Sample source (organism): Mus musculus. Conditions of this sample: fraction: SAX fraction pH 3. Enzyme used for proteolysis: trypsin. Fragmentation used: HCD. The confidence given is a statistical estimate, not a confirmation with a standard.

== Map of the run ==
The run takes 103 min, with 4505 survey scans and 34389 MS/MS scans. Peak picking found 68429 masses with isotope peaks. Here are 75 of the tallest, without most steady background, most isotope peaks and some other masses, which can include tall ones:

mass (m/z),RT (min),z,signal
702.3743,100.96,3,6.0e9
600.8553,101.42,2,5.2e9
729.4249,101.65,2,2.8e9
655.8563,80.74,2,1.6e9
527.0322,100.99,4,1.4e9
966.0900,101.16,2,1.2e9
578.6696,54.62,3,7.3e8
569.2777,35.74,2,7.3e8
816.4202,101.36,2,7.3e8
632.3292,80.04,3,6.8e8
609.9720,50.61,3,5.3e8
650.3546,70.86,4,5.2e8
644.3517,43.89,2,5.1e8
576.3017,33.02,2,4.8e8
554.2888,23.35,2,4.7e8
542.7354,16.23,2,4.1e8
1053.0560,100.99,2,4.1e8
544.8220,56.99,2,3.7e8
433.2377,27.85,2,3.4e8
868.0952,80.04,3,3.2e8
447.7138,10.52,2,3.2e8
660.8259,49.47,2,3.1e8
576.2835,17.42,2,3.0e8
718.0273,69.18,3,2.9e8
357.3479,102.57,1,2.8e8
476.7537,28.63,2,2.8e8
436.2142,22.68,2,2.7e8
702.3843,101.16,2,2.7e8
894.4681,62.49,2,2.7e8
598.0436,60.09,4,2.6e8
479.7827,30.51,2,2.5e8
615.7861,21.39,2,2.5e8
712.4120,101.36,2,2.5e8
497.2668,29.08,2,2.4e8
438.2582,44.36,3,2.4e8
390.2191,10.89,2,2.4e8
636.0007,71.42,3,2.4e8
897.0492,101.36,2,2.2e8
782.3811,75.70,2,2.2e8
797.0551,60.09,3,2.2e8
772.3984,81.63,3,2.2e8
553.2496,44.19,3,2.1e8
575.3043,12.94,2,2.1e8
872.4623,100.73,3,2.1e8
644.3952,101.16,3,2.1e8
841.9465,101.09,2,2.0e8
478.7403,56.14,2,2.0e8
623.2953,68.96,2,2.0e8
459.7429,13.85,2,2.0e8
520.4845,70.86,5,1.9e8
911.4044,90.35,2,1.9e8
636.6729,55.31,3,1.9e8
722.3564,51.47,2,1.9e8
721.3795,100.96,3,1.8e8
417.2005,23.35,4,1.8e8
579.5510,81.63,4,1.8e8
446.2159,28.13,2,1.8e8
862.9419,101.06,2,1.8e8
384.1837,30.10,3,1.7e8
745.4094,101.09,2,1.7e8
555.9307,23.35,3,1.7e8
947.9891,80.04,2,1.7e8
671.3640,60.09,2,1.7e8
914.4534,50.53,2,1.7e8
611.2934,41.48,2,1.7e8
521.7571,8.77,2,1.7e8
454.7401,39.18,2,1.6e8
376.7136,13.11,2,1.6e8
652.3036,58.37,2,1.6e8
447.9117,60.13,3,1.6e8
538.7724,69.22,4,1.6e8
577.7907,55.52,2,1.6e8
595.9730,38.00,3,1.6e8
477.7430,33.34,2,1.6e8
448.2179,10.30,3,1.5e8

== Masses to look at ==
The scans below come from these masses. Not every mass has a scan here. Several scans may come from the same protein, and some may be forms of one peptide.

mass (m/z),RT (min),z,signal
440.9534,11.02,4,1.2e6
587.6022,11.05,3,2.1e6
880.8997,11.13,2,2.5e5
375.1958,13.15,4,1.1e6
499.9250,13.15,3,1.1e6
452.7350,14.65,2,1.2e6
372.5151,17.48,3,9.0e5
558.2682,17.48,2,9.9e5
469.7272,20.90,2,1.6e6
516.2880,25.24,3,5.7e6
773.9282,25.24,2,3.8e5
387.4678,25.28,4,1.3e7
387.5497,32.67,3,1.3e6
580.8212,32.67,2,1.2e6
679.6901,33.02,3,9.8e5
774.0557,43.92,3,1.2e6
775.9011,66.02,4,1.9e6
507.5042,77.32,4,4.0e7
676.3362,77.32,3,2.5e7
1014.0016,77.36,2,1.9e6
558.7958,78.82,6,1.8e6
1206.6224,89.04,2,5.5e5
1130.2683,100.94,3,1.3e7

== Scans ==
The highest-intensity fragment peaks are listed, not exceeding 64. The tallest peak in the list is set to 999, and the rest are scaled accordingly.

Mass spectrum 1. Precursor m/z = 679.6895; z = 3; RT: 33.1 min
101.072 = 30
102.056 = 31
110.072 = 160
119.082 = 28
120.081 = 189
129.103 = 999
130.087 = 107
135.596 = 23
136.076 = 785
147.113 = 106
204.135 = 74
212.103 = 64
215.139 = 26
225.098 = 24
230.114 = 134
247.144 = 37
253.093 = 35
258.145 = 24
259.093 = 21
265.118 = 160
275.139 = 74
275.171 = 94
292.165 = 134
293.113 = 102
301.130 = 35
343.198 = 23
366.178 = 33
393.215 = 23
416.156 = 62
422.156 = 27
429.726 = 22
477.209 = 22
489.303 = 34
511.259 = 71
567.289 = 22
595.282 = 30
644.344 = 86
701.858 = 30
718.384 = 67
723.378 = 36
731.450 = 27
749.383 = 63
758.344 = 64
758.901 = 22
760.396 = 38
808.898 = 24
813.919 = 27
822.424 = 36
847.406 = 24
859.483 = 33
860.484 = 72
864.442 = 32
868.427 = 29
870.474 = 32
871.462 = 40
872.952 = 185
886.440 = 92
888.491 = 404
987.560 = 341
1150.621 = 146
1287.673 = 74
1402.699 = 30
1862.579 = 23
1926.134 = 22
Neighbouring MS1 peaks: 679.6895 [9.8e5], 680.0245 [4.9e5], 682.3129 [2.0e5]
Ions assigned:
y1 +K	147.113
y6	718.384
y8 +GI	888.491
y9 +V	987.560
y10 +Y	1150.621
y11 +H	1287.673
y11^2+	644.344
y12 +D	1402.699
y12^2+	701.858
y14^2+ +QI	822.424
y15^2+ +T	872.952
b2 +YK	292.165
b3 +T	393.215
b6 +QID	749.383
b7 +H	886.440
y1-H2O	129.103
y1-NH3	130.087
y8-H2O	870.474
y8-NH3	871.462
y14-NH3^2+	813.919
y15-NH3^2+	864.442
b2-NH3	275.139
b7-H2O	868.427
internal TQ-H2O	212.103
internal DH-CO	225.098
internal TQ	230.114
internal DH	253.093
internal HY	301.130
internal TQI	343.198
internal IDH	366.178
internal DHY	416.156
Imm-Q	101.072
Imm-H	110.072
Imm-Y	136.076
Proposed sequence: YKTQIDHYVGIARDQTK selected as M+1 (confidence 0.95)
Source protein: Reticulon-3 (Rtn3, Q9ES97)

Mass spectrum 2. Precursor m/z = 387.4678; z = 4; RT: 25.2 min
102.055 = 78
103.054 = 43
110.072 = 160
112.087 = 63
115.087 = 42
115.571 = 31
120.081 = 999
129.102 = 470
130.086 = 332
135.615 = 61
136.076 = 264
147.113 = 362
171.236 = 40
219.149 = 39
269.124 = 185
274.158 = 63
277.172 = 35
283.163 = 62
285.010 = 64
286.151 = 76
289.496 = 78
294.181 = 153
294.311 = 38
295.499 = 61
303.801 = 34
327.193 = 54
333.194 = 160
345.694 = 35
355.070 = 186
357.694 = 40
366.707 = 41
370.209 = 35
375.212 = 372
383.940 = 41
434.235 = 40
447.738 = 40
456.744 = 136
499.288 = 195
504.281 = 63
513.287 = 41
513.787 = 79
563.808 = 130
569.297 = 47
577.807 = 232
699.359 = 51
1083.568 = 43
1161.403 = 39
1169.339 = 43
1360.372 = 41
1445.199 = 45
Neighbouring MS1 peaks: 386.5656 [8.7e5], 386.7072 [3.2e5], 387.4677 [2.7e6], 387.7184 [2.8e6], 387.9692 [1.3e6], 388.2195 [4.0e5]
Ions assigned:
y1 +K	147.113
y2 +F	294.181
b2 +ER	286.151
b6^2+	375.212
b7^2+ +Y	456.744
b8^2+ +I	513.287
b9^2+ +E	577.807
y1-H2O	129.102
y1-NH3	130.086
y4-H2O	504.281
b2-NH3	269.124
b7-H2O^2+	447.738
b9-NH3^2+	569.297
a1	102.055
Imm-H	110.072
Imm-R-NH3	112.087
Imm-F	120.081
Imm-Y	136.076
Proposed sequence: ERIGHRYIEVFK (confidence 0.99)
Source protein: Heterogeneous nuclear ribonucleoprotein F (Hnrnpf, Q9Z2X1)

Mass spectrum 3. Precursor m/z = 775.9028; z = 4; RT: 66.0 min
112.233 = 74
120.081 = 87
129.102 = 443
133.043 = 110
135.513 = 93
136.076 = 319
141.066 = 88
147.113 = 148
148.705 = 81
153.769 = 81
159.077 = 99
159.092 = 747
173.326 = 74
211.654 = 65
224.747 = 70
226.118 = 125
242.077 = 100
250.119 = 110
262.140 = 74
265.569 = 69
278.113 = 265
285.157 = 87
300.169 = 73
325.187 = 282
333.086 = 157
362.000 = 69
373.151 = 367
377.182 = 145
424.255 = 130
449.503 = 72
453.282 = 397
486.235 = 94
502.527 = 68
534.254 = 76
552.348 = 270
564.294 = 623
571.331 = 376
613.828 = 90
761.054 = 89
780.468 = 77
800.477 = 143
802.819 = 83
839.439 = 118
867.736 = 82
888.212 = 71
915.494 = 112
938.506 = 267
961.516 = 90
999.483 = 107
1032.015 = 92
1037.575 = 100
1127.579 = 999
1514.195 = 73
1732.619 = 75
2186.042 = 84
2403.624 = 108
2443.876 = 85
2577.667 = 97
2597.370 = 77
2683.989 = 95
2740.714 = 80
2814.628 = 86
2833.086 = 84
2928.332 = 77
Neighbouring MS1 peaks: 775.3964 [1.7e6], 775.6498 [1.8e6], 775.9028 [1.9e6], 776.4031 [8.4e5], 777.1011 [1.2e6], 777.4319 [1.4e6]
Ions assigned:
y1 +K	147.113
y5	571.331
y7 +TK	800.477
y8 +D	915.494
y10 +PD	1127.579
y10^2+	564.294
y11^2+ +V	613.828
b3 +GEW	373.151
b4 +I	486.235
b8	839.439
b9 +V	938.506
b10 +V	1037.575
y1-H2O	129.102
a2	159.077
internal PGA	226.118
internal NY-CO	250.119
internal NY	278.113
internal GIN	285.157
internal WI	300.169
internal PGAV	325.187
internal DC(+57.02)G	333.086
internal NYV	377.182
internal PGAVV	424.255
Imm-C(cam)	133.043
Imm-Y	136.076
Imm-W	159.092
Proposed sequence: GEWIKPGAVVIDC(+57.02)GINYVPDDTKPNGRK selected as M+2 (confidence 0.90)
Source protein: C-1-tetrahydrofolate synthase, cytoplasmic (Mthfd1, Q922D8)

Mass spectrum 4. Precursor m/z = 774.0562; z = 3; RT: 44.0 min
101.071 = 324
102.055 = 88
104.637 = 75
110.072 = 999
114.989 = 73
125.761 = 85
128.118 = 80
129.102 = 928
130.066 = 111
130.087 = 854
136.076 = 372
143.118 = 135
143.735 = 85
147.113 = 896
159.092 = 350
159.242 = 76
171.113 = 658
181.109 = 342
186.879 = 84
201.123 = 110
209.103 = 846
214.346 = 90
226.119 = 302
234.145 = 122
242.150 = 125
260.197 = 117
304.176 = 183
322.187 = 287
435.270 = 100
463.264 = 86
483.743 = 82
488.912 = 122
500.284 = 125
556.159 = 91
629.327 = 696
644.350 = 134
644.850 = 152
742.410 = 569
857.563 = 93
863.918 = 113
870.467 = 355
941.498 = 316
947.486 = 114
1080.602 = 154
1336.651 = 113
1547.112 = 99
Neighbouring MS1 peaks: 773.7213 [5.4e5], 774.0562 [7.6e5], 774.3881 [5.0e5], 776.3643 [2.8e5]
Ions assigned:
y1 +K	147.113
y2 +I	260.197
y7	947.486
b4	500.284
b5 +E	629.327
b6 +L	742.410
b7 +Q	870.467
b8 +A	941.498
y1-H2O	129.102
y1-NH3	130.087
b15-H2O^2+	863.918
a1	102.055
Imm-Q	101.071
Imm-W	159.092
Proposed sequence: ERTLELQASSEQDKEEWIK selected as M+1 (confidence 0.90)
Source protein: FYVE, RhoGEF and PH domain-containing protein 4 (Fgd4, Q91ZT5)

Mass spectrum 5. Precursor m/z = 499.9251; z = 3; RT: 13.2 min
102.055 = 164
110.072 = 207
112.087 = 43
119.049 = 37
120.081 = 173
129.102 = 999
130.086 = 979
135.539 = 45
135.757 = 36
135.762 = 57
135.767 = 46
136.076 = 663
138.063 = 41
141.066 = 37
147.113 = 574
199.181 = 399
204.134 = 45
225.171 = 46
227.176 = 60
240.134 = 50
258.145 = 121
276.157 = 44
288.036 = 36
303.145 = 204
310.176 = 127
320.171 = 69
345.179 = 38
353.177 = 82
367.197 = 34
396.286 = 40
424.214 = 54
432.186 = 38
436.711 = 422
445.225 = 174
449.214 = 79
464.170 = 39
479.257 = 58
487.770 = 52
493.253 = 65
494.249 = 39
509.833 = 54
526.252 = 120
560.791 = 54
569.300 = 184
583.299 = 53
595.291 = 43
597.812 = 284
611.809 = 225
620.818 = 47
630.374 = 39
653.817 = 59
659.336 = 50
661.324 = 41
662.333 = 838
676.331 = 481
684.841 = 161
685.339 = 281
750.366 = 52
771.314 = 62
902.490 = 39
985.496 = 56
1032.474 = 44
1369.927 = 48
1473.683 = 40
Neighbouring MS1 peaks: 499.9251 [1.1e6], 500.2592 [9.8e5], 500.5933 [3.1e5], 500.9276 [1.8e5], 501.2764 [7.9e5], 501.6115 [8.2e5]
Ions assigned:
y1 +K	147.113
y2 +E	276.157
y7	902.490
b2 +YR	320.171
b3 +E	449.214
b6^2+ +FHR	445.225
b8^2+ +LY	583.299
b9^2+ +G	611.809
b10^2+ +E	676.331
y1-H2O	129.102
y1-NH3	130.086
y2-H2O	258.145
y10-NH3^2+	659.336
b2-NH3	303.145
b3-NH3	432.186
b6-NH3^2+	436.711
b7-NH3	985.496
b7-NH3^2+	493.253
parent-NH3^3+	494.249
Imm-E	102.055
Imm-H	110.072
Imm-R-NH3	112.087
Imm-F	120.081
Imm-Y	136.076
Proposed sequence: YREFHRLYGEK (confidence 0.99)
Source protein: Nuclear pore complex protein Nup85 (Nup85, Q8R480)

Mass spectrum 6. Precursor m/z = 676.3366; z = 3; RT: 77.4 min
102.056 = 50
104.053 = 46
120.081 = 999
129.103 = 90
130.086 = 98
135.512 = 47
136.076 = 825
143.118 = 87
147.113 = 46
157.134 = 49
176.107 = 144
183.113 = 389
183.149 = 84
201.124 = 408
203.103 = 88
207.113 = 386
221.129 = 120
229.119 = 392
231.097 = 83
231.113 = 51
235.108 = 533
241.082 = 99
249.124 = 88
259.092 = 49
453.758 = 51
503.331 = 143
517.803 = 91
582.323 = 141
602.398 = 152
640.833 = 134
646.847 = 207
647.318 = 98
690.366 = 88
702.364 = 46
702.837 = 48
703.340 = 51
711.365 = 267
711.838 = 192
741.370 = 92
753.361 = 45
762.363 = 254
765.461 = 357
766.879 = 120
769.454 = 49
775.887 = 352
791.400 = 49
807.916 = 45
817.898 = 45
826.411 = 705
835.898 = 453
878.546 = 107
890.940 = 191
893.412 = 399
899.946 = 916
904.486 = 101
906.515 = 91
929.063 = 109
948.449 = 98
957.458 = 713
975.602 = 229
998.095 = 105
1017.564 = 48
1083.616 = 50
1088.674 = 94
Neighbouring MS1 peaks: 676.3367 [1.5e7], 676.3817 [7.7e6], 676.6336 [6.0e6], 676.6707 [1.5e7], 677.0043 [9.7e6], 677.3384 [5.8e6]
Ions assigned:
y1 +K	147.113
y8^2+	517.803
y9^2+ +E	582.323
y10^2+ +E	646.847
y11^2+ +E	711.365
y12^2+ +E	775.887
y13^2+ +T	826.411
y14^2+ +F	899.946
y15^2+ +D	957.458
b2 +LD	229.119
y1-H2O	129.103
y1-NH3	130.086
y6-NH3	791.400
y7-NH3	904.486
y8-NH3	1017.564
y11-H2O^2+	702.364
y12-H2O^2+	766.879
y13-NH3^2+	817.898
y14-H2O^2+	890.940
y15-H2O^2+	948.449
a2	201.124
internal TE-CO	203.103
internal FT-CO	221.129
internal TE	231.097
internal FT-H2O	231.113
internal EE-H2O	241.082
internal FT	249.124
internal EE	259.092
Imm-E	102.056
Imm-M	104.053
Imm-F	120.081
Proposed sequence: LDFTEEEELLSRRMMK (confidence 0.99)
Source protein: Acylcarnitine hydrolase (Ces2c, Q91WG0)

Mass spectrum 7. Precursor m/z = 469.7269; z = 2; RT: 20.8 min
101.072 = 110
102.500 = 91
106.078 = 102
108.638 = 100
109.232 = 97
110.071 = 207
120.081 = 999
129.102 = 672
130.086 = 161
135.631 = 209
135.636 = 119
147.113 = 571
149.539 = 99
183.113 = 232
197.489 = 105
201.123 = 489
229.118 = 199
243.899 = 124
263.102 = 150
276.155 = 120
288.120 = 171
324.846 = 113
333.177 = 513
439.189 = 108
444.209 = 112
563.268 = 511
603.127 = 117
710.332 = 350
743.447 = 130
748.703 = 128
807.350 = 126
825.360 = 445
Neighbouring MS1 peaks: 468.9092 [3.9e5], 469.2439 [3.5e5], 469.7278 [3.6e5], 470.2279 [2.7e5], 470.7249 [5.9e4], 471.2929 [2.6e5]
Ions assigned:
y1 +K	147.113
y2 +E	276.155
y3 +G	333.177
y5 +TE	563.268
y6 +F	710.332
y7 +D	825.360
b2 +LD	229.118
y1-H2O	129.102
y1-NH3	130.086
y4-H2O	444.209
y7-H2O	807.350
a2	201.123
internal DF	263.102
internal TEG	288.120
Imm-F	120.081
Proposed sequence: LDFTEGEK (confidence 0.99)
Source protein: a variant or close relative of Acylcarnitine hydrolase (Ces2c, Q91WG0)

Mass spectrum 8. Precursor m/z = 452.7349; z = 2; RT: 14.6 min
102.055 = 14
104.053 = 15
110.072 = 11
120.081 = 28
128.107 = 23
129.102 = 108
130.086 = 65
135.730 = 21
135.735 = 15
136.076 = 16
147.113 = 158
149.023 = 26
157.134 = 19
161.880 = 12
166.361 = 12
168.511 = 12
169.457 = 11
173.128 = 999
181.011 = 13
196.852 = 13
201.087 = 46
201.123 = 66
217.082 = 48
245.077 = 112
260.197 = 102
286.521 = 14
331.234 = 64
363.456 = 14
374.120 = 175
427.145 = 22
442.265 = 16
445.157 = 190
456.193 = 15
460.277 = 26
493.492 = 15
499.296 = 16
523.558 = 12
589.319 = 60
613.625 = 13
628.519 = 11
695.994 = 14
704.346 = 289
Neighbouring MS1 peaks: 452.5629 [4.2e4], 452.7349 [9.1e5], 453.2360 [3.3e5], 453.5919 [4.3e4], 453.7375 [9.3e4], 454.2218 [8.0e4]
Ions assigned:
y1 +K	147.113
y2 +I	260.197
y3 +A	331.234
y4 +E	460.277
y5 +E	589.319
y6 +D	704.346
b2 +SL	201.123
y1-H2O	129.102
y1-NH3	130.086
y4-H2O	442.265
a2	173.128
internal EA	201.087
internal DE-CO	217.082
internal DE	245.077
internal DEE	374.120
internal DEEA	445.157
Imm-E	102.055
Proposed sequence: SLDEEAIK (confidence 0.99)
Source protein: Murinoglobulin-1 (Mug1, P28665) (or a close relative)

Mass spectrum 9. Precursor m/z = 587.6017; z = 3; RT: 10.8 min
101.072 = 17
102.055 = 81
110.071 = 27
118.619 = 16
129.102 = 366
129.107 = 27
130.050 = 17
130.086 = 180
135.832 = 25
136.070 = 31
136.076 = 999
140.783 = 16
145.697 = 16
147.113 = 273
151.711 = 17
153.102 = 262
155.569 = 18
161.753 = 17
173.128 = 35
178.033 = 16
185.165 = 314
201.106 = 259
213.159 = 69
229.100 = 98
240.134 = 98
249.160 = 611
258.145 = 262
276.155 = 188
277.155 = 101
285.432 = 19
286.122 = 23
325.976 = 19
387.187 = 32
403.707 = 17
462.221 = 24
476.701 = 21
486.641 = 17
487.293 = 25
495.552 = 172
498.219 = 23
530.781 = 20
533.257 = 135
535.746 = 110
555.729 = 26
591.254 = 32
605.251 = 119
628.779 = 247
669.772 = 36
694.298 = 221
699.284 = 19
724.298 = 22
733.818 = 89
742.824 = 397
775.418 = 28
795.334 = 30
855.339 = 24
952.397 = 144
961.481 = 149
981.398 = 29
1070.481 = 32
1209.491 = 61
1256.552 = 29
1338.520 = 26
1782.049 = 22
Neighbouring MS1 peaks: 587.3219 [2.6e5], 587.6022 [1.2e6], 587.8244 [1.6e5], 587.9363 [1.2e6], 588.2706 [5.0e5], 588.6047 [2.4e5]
Ions assigned:
y1 +K	147.113
y2 +E	276.155
y4 +GE	462.221
y5 +A	533.257
y9	1070.481
y9^2+	535.746
y11 +GE	1256.552
y11^2+	628.779
y12^2+ +M	694.298
y13^2+ +P	742.824
y13^3+	495.552
b2 +IY	277.155
y1-H2O	129.102
y1-NH3	130.086
y2-H2O	258.145
y3-H2O	387.187
y13-H2O^2+	733.818
a2	249.160
internal PM-CO	201.106
internal PM	229.100
internal PMG	286.122
Imm-E	102.055
Imm-H	110.071
Imm-Y	136.076
Proposed sequence: IYPMGEHREDAGEEK (confidence 0.99)
Source protein: Secretogranin-1 (Chgb, P16014)

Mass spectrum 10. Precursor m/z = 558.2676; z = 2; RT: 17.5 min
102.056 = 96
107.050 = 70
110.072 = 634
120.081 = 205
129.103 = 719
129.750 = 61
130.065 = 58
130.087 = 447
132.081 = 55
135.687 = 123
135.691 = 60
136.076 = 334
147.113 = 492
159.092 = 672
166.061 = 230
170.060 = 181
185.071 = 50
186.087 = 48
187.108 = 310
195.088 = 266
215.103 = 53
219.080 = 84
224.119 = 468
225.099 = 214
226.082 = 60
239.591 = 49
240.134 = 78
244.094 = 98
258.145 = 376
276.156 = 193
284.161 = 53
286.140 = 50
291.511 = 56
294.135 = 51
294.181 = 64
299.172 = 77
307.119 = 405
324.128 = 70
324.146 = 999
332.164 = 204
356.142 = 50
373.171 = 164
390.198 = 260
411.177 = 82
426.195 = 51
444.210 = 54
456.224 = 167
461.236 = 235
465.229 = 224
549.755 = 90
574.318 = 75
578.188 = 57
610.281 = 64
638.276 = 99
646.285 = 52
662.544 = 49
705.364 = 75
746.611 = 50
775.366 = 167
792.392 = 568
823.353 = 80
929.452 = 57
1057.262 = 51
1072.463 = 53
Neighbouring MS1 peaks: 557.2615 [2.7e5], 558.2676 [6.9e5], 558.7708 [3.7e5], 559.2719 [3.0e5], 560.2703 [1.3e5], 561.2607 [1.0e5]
Ions assigned:
y1 +K	147.113
y2 +E	276.156
y3 +N	390.198
y4 +A	461.236
y5 +L	574.318
y6 +M	705.364
y7 +S	792.392
y8 +H	929.452
y8^2+	465.229
b2 +WH	324.146
b3 +S	411.177
y1-H2O	129.103
y1-NH3	130.087
y2-H2O	258.145
y3-NH3	373.171
y4-NH3	444.210
y7-NH3	775.366
y8-H2O^2+	456.224
b7-NH3	823.353
parent-NH3^2+	549.755
internal AN	186.087
internal SM	219.080
internal HS	225.099
internal NE-H2O	226.082
internal NE	244.094
internal LAN	299.172
internal SML	332.164
Imm-E	102.056
Imm-H	110.072
Imm-W	159.092
Proposed sequence: WHSMLANEK (confidence 0.99)
Source protein: SPRY domain-containing protein 4 (Spryd4, Q91WK1)

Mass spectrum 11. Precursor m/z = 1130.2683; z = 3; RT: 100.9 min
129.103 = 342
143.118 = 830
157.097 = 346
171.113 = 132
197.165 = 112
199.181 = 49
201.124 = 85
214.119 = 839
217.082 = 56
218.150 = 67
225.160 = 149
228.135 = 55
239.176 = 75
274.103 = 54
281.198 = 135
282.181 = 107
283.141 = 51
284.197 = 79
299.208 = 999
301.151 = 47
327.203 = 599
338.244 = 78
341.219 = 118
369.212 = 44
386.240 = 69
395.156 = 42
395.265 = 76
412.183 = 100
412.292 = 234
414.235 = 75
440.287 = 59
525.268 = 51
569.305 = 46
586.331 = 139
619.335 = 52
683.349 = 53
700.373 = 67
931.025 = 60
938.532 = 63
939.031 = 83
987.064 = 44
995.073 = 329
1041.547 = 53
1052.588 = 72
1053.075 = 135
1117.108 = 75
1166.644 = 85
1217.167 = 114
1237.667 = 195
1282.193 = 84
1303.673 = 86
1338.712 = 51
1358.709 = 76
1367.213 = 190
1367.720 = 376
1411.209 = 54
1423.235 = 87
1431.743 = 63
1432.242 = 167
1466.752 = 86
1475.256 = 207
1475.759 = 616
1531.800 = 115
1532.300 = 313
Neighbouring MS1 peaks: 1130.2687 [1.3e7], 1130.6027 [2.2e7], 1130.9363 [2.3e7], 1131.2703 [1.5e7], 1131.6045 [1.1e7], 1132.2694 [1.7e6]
Ions assigned:
y2 +AK	218.150
y5 +PRD	586.331
y6 +N	700.373
y9 +NQV	1041.547
y11 +PV	1237.667
y11^2+	619.335
y17^2+	938.532
y18^2+ +I	995.073
y19^2+ +D	1052.588
y20^2+ +E	1117.108
y21^2+ +V	1166.644
y22^2+ +T	1217.167
y24^2+ +NE	1338.712
y25^2+ +G	1367.213
y26^2+ +E	1431.743
y27^2+ +S	1475.256
y28^2+ +I	1531.800
b2 +GV	157.097
b3 +G	214.119
b4 +I	327.203
b5 +I	440.287
y2-NH3	201.124
y5-NH3	569.305
y6-NH3	683.349
y25-NH3^2+	1358.709
y26-NH3^2+	1423.235
y27-NH3^2+	1466.752
a2	129.103
a4	299.208
a5	412.292
internal GI-CO	143.118
internal GI	171.113
internal SE	217.082
internal LN	228.135
internal SEG	274.103
internal GII	284.197
internal LNI	341.219
y17^2+ isotope	939.031
y25^2+ isotope	1367.720
y26^2+ isotope	1432.242
y27^2+ isotope	1475.759
y28^2+ isotope	1532.300
Proposed sequence: GVGIISEGNETVEDIAARLNIPVNQVNPRDAK (confidence 0.99)
Source protein: Sodium/potassium-transporting ATPase subunit alpha-1 (Atp1a1, Q8VDN2)

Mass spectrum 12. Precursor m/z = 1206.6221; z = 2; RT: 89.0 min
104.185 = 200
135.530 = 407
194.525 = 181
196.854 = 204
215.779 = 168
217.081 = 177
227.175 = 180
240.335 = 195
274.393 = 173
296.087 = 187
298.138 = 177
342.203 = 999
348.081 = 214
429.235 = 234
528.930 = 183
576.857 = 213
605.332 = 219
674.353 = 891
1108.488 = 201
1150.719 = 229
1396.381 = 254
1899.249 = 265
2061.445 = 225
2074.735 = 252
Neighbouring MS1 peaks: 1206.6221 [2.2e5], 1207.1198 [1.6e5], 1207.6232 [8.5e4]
Ions assigned: -
Proposed sequence: unidentified

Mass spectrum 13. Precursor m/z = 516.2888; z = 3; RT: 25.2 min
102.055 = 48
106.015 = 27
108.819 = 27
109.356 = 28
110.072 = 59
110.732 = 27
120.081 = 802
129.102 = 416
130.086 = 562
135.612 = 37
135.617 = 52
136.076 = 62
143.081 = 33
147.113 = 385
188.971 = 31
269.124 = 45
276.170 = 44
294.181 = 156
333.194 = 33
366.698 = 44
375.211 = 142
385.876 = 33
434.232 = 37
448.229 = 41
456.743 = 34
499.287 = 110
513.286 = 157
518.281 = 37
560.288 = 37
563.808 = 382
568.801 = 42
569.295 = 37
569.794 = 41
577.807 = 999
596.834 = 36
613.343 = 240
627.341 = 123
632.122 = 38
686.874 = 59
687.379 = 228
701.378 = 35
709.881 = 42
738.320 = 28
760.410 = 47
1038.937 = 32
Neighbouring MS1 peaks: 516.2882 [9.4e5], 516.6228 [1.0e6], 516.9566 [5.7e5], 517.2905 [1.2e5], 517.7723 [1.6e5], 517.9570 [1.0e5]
Same neutral mass as scan 2, in a different charge state and at about the same time. Shared peaks include that scan's b6^2+, b7^2+, b8^2+, b9^2+, y1 and y2.
Ions assigned:
y1 +K	147.113
y2 +F	294.181
b6^2+	375.211
b7^2+ +Y	456.743
b8^2+ +I	513.286
b9^2+ +E	577.807
b10^2+ +V	627.341
y1-H2O	129.102
y1-NH3	130.086
y2-H2O	276.170
b2-NH3	269.124
b6-NH3^2+	366.698
b7-NH3^2+	448.229
b9-H2O^2+	568.801
b9-NH3^2+	569.295
a1	102.055
Imm-H	110.072
Imm-F	120.081
Imm-Y	136.076
b9-NH3^2+ isotope	569.794
Proposed sequence: ERIGHRYIEVFK (confidence 0.99)
Source protein: Heterogeneous nuclear ribonucleoprotein F (Hnrnpf, Q9Z2X1)

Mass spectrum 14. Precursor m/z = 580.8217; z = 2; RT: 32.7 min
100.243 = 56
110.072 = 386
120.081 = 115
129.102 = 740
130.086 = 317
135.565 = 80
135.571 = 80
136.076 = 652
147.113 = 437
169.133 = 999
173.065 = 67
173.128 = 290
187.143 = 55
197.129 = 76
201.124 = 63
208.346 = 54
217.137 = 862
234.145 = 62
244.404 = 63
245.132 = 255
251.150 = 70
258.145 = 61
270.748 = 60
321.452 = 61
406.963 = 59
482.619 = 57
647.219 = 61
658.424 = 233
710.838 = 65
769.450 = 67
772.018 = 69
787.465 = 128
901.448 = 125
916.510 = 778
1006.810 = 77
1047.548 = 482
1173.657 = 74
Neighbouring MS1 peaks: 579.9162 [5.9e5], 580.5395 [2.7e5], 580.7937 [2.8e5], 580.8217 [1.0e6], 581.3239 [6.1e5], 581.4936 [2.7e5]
Ions assigned:
y1 +K	147.113
y5	658.424
y6 +E	787.465
y7 +E	916.510
y8 +M	1047.548
b2 +IM	245.132
b7	901.448
y1-H2O	129.102
y1-NH3	130.086
y6-H2O	769.450
a2	217.137
Proposed sequence: IMEELREIK (confidence 0.95); alternatively LMEEIRELK (confidence 0.05)
Source protein: Transmembrane and coiled-coil domain protein 3 (Tmcc3, Q8R310)

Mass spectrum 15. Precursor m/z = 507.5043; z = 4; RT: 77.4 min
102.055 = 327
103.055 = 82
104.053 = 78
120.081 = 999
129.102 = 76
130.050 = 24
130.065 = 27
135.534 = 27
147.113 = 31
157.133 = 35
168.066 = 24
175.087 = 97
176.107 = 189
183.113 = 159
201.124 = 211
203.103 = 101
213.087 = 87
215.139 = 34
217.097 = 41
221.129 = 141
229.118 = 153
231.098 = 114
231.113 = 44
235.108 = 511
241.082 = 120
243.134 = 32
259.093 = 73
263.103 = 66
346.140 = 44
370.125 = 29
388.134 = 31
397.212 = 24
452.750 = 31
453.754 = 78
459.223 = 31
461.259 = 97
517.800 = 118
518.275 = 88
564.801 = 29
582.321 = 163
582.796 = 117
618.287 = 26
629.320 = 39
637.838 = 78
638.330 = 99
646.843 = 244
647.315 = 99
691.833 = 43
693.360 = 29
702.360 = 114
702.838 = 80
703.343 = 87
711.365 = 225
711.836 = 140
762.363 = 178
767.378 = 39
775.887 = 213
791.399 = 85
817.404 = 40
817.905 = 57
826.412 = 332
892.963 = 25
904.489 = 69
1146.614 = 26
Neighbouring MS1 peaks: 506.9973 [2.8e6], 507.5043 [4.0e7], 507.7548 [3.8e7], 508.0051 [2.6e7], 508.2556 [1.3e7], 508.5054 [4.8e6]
The same neutral mass as scan 6, in a different charge state and at about the same time. Shared peaks include scan 6's b2, y1, y8^2+, y9^2+, y10^2+, y11^2+, y12^2+ and y13^2+.
Ions assigned:
y1 +K	147.113
y7^2+	461.259
y8^2+ +L	517.800
y9^2+ +E	582.321
y10^2+ +E	646.843
y11^2+ +E	711.365
y12^2+ +E	775.887
y13^2+ +T	826.412
b2 +LD	229.118
y1-H2O	129.102
y6-NH3	791.399
y7-NH3	904.489
y7-NH3^2+	452.750
y9-NH3	1146.614
y10-H2O^2+	637.838
y10-NH3^2+	638.330
y11-H2O^2+	702.360
y12-NH3^2+	767.378
y13-H2O^2+	817.404
y13-NH3^2+	817.905
b4-H2O	459.223
a2	201.124
internal TE-CO	203.103
internal TE-H2O	213.087
internal EL-CO	215.139
internal TE	231.098
internal DF-CO	235.108
internal EE-H2O	241.082
internal EL	243.134
internal EE	259.093
internal DF	263.103
internal EEE-H2O	370.125
internal EEE	388.134
Imm-E	102.055
Imm-M	104.053
Imm-F	120.081
Proposed sequence: LDFTEEEELLSRRMMK (confidence 0.99)
Source protein: Acylcarnitine hydrolase (Ces2c, Q91WG0)

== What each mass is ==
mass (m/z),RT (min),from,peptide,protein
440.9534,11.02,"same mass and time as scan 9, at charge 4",IYPMGEHREDAGEEK,Chgb
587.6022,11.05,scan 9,IYPMGEHREDAGEEK,Chgb
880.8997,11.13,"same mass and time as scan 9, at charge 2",IYPMGEHREDAGEEK,Chgb
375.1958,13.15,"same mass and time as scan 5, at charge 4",YREFHRLYGEK,Nup85
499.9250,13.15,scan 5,YREFHRLYGEK,Nup85
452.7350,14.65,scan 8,SLDEEAIK,Mug1 (or a close relative)
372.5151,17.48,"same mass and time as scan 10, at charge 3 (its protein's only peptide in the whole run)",WHSMLANEK,Spryd4 (rests on one peptide)
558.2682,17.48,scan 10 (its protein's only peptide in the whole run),WHSMLANEK,Spryd4 (rests on one peptide)
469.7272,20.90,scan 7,LDFTEGEK,a variant or close relative of Ces2c
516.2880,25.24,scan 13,ERIGHRYIEVFK,Hnrnpf
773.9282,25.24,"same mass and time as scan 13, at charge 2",ERIGHRYIEVFK,Hnrnpf
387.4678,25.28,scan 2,ERIGHRYIEVFK,Hnrnpf
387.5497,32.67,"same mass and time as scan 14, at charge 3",IMEELREIK,Tmcc3
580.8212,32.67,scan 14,IMEELREIK,Tmcc3
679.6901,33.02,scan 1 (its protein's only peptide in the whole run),YKTQIDHYVGIARDQTK selected as M+1,Rtn3 (rests on one peptide)
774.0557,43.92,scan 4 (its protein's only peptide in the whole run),ERTLELQASSEQDKEEWIK selected as M+1,Fgd4 (rests on one peptide)
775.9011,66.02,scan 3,GEWIKPGAVVIDC(+57.02)GINYVPDDTKPNGRK selected as M+2,Mthfd1
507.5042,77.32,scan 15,LDFTEEEELLSRRMMK,Ces2c
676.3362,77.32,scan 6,LDFTEEEELLSRRMMK,Ces2c
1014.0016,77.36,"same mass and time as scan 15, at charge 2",LDFTEEEELLSRRMMK,Ces2c
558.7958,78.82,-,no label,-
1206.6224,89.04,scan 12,no label,-
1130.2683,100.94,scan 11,GVGIISEGNETVEDIAARLNIPVNQVNPRDAK,Atp1a1

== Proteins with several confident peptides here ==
- Scans 6, 7 and 15: 2 peptides of Acylcarnitine hydrolase (Ces2c, Q91WG0) or of its close relatives.